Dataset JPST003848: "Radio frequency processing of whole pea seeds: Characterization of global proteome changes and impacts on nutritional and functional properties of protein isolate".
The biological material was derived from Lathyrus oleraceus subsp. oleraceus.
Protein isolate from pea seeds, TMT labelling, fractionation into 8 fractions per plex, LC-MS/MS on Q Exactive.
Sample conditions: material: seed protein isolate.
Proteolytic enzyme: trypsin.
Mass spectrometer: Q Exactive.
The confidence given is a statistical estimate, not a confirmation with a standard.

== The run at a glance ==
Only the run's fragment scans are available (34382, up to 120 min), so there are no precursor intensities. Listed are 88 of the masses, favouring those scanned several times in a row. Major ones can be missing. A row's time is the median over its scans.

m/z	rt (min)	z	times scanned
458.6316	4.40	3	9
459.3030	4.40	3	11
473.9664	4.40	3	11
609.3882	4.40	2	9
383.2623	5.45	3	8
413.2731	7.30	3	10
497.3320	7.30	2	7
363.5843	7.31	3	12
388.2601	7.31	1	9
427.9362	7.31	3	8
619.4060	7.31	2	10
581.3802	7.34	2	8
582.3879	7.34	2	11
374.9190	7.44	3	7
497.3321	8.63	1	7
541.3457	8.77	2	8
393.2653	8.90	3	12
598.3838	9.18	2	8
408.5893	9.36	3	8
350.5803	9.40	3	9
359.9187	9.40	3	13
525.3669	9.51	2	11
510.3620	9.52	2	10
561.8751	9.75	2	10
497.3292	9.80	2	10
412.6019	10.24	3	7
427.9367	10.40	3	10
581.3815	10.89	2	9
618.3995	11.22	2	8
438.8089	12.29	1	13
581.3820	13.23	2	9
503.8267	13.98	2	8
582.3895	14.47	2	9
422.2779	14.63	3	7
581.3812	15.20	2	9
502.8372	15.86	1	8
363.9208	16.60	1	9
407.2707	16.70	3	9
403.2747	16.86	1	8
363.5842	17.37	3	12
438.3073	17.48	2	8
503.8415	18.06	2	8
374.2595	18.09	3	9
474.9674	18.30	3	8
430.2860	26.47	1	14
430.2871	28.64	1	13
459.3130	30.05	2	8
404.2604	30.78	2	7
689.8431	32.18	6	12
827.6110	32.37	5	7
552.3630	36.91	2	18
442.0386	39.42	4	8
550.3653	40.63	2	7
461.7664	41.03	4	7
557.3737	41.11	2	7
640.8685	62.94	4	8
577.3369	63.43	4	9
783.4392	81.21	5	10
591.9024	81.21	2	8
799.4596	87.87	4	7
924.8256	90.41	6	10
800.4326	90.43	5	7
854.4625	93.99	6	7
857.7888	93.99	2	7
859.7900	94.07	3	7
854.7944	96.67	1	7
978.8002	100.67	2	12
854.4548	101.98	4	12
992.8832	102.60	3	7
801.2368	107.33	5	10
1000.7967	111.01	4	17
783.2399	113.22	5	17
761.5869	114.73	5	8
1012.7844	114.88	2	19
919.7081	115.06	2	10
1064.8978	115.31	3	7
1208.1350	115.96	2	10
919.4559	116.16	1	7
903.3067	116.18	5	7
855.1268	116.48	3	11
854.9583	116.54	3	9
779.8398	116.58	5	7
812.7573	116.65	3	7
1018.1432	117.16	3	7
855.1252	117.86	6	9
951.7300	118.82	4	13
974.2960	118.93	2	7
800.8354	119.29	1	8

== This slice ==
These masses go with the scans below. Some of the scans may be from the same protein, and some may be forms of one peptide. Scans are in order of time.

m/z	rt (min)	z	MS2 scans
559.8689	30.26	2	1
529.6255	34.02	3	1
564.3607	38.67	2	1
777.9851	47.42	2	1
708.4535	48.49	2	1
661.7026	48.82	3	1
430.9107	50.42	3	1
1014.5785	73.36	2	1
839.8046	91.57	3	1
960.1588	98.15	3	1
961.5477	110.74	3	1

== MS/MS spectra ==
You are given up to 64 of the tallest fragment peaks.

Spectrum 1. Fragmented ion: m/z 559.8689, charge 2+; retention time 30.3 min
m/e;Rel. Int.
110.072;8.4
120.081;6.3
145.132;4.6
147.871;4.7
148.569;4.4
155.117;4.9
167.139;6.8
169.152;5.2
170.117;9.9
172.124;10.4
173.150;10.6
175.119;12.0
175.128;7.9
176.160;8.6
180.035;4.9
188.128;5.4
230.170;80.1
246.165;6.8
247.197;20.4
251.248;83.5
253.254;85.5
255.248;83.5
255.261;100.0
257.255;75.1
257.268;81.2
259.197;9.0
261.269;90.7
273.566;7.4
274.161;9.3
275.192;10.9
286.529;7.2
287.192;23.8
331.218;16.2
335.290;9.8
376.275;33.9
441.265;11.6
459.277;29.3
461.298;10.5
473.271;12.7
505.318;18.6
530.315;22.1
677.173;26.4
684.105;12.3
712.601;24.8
Top hit: not identified

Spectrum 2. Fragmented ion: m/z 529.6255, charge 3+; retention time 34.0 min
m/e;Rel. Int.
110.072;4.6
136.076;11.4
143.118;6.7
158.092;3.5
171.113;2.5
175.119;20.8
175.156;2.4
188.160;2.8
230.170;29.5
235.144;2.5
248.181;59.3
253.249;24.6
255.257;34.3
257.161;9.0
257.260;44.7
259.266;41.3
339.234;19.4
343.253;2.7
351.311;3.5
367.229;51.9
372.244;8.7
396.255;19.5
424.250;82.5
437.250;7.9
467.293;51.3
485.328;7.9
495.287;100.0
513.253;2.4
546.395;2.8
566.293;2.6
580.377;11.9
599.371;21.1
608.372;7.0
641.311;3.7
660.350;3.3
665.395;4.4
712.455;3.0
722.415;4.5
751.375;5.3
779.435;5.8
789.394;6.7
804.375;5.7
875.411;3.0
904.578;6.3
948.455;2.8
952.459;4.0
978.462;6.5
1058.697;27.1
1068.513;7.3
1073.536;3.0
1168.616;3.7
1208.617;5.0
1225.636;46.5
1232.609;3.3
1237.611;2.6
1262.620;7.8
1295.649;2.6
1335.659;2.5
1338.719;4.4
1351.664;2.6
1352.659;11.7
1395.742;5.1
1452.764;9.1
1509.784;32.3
Top hit: (+229.16)-AALNLAYQNHSR (prob. 90%)
What each peak is: 110.07 = imm(H); 136.08 = imm(Y); 158.09 = y(1)-17; 175.12 = y(1); 230.17 = whole tag; 372.24 = b(2); 485.33 = b(3); 513.25 = y(4); 599.37 = b(4); 641.31 = y(5); 712.46 = b(5); 804.38 = y(6); 875.41 = y(7)

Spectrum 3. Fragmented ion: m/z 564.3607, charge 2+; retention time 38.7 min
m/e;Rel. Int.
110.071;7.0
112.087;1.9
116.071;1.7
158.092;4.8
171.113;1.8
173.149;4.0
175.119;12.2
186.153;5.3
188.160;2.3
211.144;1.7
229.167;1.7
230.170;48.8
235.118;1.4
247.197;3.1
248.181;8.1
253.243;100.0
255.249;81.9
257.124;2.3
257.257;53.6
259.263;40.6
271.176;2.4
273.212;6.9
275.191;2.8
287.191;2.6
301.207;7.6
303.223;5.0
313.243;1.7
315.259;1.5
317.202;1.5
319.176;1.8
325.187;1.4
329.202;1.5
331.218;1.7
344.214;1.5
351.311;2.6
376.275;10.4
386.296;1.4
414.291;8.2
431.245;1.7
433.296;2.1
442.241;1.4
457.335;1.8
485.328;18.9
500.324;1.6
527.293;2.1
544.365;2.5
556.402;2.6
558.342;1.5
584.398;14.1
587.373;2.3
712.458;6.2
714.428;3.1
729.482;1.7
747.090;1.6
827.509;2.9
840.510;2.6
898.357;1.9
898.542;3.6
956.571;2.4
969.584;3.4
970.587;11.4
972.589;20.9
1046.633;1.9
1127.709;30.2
Top hit: (+229.16)-AIAVQQIR (prob. 99%)
What each peak is: 112.09 = imm(R-17); 158.09 = y(1)-17; 175.12 = y(1); 230.17 = whole tag; 271.18 = y(2)-17; 273.21 = a(1); 301.21 = b(1); 386.30 = a(2); 414.29 = b(2); 457.34 = a(3); 485.33 = b(3); 527.29 = y(4)-17; 556.40 = a(4); 584.40 = b(4); 712.46 = b(5); 714.43 = y(6); 827.51 = y(7); 840.51 = b(6); 1127.71 = precursor

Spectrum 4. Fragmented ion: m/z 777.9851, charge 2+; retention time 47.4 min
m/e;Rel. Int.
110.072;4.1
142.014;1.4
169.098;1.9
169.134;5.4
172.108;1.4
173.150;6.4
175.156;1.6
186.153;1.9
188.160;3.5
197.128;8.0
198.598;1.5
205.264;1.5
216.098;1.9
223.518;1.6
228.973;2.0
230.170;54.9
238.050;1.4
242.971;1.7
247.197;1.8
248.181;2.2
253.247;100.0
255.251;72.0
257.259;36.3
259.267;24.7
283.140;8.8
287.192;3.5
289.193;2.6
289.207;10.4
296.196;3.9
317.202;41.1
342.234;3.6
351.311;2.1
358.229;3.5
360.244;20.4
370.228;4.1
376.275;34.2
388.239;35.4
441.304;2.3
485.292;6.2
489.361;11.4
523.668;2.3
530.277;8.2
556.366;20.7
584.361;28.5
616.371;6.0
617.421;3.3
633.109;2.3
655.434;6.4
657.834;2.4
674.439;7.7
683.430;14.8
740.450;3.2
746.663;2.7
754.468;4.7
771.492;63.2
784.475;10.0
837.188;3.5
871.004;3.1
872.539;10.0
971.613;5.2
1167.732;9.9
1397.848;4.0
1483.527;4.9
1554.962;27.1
Top hit: (+229.16)-SAPVVTPGQIK(+229.16) (prob. 99%)
What each peak is: 169.10 = AP internal; 169.13 = PV-28 internal; 197.13 = PV internal; 230.17 = whole tag; 283.14 = PGQ internal; 289.21 = a(1); 296.20 = PVV internal; 317.20 = b(1); 360.24 = a(2); 370.23 = b(2)-18; 376.28 = y(1); 388.24 = b(2); 485.29 = b(3); 489.36 = y(2); 556.37 = a(4); 584.36 = b(4); 617.42 = y(3); 655.43 = a(5); 674.44 = y(4); 683.43 = b(5); 754.47 = y(5)-17; 771.49 = y(5); 784.48 = b(6); 872.54 = y(6); 971.61 = y(7); 1167.73 = y(9); 1554.96 = precursor

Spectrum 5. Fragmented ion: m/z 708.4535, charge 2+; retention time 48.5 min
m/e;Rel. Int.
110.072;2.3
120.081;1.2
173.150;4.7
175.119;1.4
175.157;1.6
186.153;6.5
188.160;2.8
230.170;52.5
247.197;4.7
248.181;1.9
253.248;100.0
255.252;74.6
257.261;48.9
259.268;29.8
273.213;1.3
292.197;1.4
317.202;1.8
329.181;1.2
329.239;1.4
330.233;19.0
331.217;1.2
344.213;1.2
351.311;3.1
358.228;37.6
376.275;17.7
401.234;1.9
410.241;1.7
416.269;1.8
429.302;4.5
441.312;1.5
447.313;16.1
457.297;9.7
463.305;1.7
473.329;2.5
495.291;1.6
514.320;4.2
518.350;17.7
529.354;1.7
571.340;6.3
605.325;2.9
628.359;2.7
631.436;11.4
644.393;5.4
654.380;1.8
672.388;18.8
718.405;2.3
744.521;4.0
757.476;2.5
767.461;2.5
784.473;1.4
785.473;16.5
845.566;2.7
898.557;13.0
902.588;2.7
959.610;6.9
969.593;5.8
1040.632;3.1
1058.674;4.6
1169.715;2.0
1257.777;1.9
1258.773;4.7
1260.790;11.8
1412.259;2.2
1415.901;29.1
Top hit: (+229.16)-QVGGTILAAK(+229.16) (prob. 99%)
What each peak is: 230.17 = whole tag; 329.18 = GGTI internal; 330.23 = a(1); 358.23 = b(1); 376.28 = y(1); 429.30 = a(2); 447.31 = y(2); 457.30 = b(2); 514.32 = b(3); 518.35 = y(3); 571.34 = b(4); 631.44 = y(4); 644.39 = a(5); 654.38 = b(5)-18; 672.39 = b(5); 744.52 = y(5); 757.48 = a(6); 767.46 = b(6)-18; 785.47 = b(6); 845.57 = y(6); 898.56 = b(7); 902.59 = y(7); 959.61 = y(8); 969.59 = b(8); 1040.63 = b(9); 1058.67 = y(9); 1415.90 = precursor

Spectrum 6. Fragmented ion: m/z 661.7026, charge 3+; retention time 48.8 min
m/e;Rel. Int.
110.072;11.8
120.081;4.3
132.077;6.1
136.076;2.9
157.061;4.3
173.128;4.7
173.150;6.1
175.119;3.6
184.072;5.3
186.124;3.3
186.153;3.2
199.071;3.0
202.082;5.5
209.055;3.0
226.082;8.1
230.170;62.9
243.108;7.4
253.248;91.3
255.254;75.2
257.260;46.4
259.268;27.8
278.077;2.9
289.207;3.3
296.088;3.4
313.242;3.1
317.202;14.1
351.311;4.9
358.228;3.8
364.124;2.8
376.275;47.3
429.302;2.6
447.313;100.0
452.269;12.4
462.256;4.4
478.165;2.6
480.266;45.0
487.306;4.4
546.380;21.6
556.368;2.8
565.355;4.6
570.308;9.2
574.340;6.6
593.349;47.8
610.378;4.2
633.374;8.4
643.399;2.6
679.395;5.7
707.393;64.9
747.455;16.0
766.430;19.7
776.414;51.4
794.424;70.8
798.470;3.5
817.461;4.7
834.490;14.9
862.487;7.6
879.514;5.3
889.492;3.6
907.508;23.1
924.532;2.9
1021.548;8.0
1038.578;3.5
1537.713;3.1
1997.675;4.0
Top hit: (+229.16)-SYLNSLNQSSNVAK(+229.16) (prob. 99%)
What each peak is: 136.08 = imm(Y); 184.07 = NS-18 internal; 202.08 = NS internal; 230.17 = whole tag; 243.11 = NQ internal; 289.21 = a(1); 317.20 = b(1); 376.28 = y(1); 429.30 = y(2)-18; 447.31 = y(2); 452.27 = a(2); 462.26 = b(2)-18; 480.27 = b(2); 546.38 = y(3); 565.36 = a(3); 593.35 = b(3); 643.40 = y(4)-17; 679.40 = a(4); 707.39 = b(4); 747.46 = y(5); 766.43 = a(5); 776.41 = b(5)-18; 794.42 = b(5); 817.46 = y(6)-17; 834.49 = y(6); 879.51 = a(6); 889.49 = b(6)-18; 907.51 = b(6); 1021.55 = b(7)

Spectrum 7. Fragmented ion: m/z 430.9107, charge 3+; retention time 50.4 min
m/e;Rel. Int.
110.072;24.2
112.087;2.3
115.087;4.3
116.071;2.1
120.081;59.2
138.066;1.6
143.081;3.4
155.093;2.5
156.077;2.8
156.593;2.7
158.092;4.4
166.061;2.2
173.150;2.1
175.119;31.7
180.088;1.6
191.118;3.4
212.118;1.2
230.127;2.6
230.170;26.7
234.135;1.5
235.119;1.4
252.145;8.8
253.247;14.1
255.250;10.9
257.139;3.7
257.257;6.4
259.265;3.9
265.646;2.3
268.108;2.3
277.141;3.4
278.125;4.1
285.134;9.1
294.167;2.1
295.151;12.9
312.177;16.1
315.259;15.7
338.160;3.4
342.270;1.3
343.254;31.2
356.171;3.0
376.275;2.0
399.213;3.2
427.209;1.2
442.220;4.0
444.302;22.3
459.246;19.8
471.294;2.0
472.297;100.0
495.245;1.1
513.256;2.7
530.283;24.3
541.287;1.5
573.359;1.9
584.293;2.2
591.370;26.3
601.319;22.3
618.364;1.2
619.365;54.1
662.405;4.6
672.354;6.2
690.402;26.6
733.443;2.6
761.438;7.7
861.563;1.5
Top hit: (+229.16)-LEFAAAFHR (prob. 99%)
What each peak is: 110.07 = imm(H); 112.09 = imm(R-17); 115.09 = AA-28 internal; 120.08 = imm(F); 143.08 = AA internal; 156.59 = y(2)^2; 158.09 = y(1)-17; 175.12 = y(1); 230.13 = y(3)^2; 230.17 = whole tag; 257.14 = FH-28 internal; 265.65 = y(4)^2; 285.13 = FH internal; 294.17 = y(2)-18; 295.15 = y(2)-17; 312.18 = y(2); 315.26 = a(1); 343.25 = b(1); 356.17 = AFH internal; 427.21 = AAFH internal; 442.22 = y(3)-17; 444.30 = a(2); 459.25 = y(3); 472.30 = b(2); 513.26 = y(4)-17; 530.28 = y(4); 584.29 = y(5)-17; 591.37 = a(3); 601.32 = y(5); 619.37 = b(3); 662.41 = a(4); 672.35 = y(6); 690.40 = b(4); 733.44 = a(5); 761.44 = b(5)

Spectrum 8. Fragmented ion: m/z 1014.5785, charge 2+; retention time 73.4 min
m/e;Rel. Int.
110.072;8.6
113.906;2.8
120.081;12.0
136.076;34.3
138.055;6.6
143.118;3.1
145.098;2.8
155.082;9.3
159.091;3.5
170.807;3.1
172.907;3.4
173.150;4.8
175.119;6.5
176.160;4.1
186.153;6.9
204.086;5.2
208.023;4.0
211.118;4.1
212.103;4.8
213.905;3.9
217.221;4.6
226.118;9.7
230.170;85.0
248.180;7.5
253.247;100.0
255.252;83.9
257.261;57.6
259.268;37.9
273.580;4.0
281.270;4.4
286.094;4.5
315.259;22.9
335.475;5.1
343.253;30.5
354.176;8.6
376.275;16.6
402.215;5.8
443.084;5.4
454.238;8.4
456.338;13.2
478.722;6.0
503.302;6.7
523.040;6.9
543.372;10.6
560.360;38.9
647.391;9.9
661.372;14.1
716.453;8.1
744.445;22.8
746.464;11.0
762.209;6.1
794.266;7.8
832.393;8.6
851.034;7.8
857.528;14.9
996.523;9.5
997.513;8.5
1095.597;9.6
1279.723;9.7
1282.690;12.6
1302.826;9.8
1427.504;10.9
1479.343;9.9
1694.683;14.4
Top hit: (+229.16)-ILSSNLYFDVSPSK(+229.16) (prob. 99%)
What each peak is: 120.08 = imm(F); 136.08 = imm(Y); 230.17 = whole tag; 315.26 = a(1); 343.25 = b(1); 376.28 = y(1); 456.34 = b(2); 543.37 = b(3); 560.36 = y(3); 647.39 = y(4); 716.45 = a(5); 744.45 = b(5); 746.46 = y(5); 857.53 = b(6); 1282.69 = b(9)

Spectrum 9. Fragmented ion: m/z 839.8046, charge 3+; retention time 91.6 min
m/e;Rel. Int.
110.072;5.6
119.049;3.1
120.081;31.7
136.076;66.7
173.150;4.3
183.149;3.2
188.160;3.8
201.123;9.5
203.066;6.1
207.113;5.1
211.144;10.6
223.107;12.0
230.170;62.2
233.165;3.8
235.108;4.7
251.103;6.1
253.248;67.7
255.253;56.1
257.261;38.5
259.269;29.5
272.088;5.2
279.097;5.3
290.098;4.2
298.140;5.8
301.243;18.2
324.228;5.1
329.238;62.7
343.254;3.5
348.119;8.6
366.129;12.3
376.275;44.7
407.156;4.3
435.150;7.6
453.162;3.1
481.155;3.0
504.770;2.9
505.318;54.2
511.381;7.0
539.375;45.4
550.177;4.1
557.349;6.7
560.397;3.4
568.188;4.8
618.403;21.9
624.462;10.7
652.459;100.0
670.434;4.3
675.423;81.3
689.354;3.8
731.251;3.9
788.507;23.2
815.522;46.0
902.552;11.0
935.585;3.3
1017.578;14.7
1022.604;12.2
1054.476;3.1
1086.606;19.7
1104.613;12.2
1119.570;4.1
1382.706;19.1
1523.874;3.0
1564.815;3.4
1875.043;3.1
Top hit: (+229.16)-VPLIYSDSYDISFLGIEK(+229.16) (prob. 99%)
What each peak is: 120.08 = imm(F); 136.08 = imm(Y); 183.15 = PL-28 internal; 201.12 = IS internal; 203.07 = SD internal; 207.11 = SF-28 internal; 211.14 = PL internal; 223.11 = YS-28 internal; 230.17 = whole tag; 235.11 = SF internal; 251.10 = YS internal; 272.09 = SDS-18 internal; 279.10 = YD internal; 290.10 = SDS internal; 301.24 = a(1); 324.23 = PLI internal; 329.24 = b(1); 348.12 = YSD-18 internal; 366.13 = YSD internal; 376.28 = y(1); 453.16 = YSDS internal; 481.16 = DSYD internal; 505.32 = y(2); 511.38 = a(3); 539.38 = b(3); 618.40 = y(3); 624.46 = a(4); 652.46 = b(4); 675.42 = y(4); 689.35 = PLIYSD internal; 788.51 = y(5); 815.52 = b(5); 902.55 = b(6); 1017.58 = b(7); 1022.60 = y(7); 1086.61 = b(8)-18; 1104.61 = b(8); 1382.71 = b(10); 1564.82 = b(12)-18

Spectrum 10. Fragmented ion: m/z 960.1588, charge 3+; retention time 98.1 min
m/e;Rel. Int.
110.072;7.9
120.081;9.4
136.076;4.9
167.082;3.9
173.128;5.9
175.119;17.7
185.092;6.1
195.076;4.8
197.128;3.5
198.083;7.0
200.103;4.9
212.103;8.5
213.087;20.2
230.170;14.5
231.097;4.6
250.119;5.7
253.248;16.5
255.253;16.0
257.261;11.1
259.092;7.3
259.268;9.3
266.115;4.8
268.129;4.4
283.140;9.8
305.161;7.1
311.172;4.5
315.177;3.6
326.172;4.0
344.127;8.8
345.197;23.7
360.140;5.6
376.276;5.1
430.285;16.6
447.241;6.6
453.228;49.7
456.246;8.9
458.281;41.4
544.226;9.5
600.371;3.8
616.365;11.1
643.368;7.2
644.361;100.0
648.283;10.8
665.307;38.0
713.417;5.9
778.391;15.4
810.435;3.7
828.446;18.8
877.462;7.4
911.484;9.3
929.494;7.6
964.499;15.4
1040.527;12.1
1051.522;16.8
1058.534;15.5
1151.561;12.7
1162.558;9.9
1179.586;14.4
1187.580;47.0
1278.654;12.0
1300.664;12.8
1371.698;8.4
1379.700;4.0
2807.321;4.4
Top hit: (+229.16)-DIWPSTEEIAQTVQSSVLPDMFR (prob. 99%)
What each peak is: 120.08 = imm(F); 167.08 = PS-18 internal; 175.12 = y(1); 185.09 = PS internal; 200.10 = AQ internal; 213.09 = PD internal; 230.17 = whole tag; 231.10 = TE internal; 259.09 = EE internal; 305.16 = y(2)-17; 326.17 = LPD internal; 344.13 = PDM internal; 345.20 = b(1); 360.14 = TEE internal; 430.29 = a(2); 453.23 = y(3); 458.28 = b(2); 544.23 = PSTEE internal; 616.37 = a(3); 644.36 = b(3); 648.28 = y(5)-17; 665.31 = y(5); 778.39 = y(6); 810.44 = b(5)-18; 828.45 = b(5); 877.46 = y(7); 911.48 = b(6)-18; 929.49 = b(6); 964.50 = y(8); 1040.53 = b(7)-18; 1051.52 = y(9); 1058.53 = b(7); 1162.56 = y(10)-17; 1179.59 = y(10); 1187.58 = b(8); 1278.65 = y(11); 1300.66 = b(9); 1371.70 = b(10); 1379.70 = y(12)

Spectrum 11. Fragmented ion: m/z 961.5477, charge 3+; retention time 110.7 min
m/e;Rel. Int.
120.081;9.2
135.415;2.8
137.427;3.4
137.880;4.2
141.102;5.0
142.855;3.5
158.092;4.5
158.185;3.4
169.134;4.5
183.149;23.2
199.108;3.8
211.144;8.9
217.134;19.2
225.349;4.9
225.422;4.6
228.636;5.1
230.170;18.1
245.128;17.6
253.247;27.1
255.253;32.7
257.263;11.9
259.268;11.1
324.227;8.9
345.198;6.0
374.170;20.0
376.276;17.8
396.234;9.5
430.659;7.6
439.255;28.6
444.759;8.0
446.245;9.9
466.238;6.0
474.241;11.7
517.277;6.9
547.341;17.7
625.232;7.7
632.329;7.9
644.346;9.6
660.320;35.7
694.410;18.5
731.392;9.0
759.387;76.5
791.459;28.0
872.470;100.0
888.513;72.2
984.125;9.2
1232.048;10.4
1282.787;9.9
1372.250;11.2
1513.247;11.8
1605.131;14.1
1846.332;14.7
Top hit: (+229.16)-DEWVLPFEIVPIIDVPPFGNK(+229.16) (prob. 99%)
What each peak is: 120.08 = imm(F); 183.15 = LP-28 internal; 211.14 = LP internal; 217.13 = PF-28 internal; 230.17 = whole tag; 245.13 = PF internal; 324.23 = PII internal; 345.20 = b(1); 374.17 = PFE internal; 376.28 = y(1); 396.23 = y(5)^2; 439.26 = EIVP internal; 444.76 = y(6)^2; 446.25 = a(2); 474.24 = b(2); 547.34 = y(3); 632.33 = a(3); 660.32 = b(3); 694.41 = y(4); 731.39 = a(4); 759.39 = b(4); 791.46 = y(5); 872.47 = b(5); 888.51 = y(6)

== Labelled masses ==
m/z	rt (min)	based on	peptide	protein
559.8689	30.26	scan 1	unassigned	-
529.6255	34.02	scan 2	(+229.16)-AALNLAYQNHSR	leucine--tRNA ligase (A0A9D5AIW8)
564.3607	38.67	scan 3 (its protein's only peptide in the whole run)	(+229.16)-AIAVQQIR	phosphoserine phosphatase (A0A9D4WYH7) (rests on one peptide)
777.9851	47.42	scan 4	(+229.16)-SAPVVTPGQIK(+229.16)	leucine--tRNA ligase (A0A9D5AIW8)
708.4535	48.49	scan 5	(+229.16)-QVGGTILAAK(+229.16)	histone deacetylase (A0A9D4W001)
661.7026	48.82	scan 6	(+229.16)-SYLNSLNQSSNVAK(+229.16)	histone deacetylase (A0A9D4W001)
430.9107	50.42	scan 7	(+229.16)-LEFAAAFHR	leucine--tRNA ligase (A0A9D5AIW8)
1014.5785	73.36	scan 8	(+229.16)-ILSSNLYFDVSPSK(+229.16)	histone deacetylase (A0A9D4W001)
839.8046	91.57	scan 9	(+229.16)-VPLIYSDSYDISFLGIEK(+229.16)	histone deacetylase (A0A9D4W001)
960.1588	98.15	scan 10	(+229.16)-DIWPSTEEIAQTVQSSVLPDMFR	Aconitate hydratase (A0A9D5ANQ8)
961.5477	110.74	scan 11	(+229.16)-DEWVLPFEIVPIIDVPPFGNK(+229.16)	leucine--tRNA ligase (A0A9D5AIW8)

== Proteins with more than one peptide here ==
- Scans 2, 4, 7 and 11: 4 peptides of leucine--tRNA ligase (KIW84_054755, A0A9D5AIW8). These scans cover residues 101-109, 365-376, 455-475 and 960-970 of its 1121 residues.
- Scans 5, 6, 8 and 9: 4 peptides of histone deacetylase (KIW84_060565, A0A9D4W001). These scans cover residues 19-50, 95-108 and 134-143 of its 347 residues.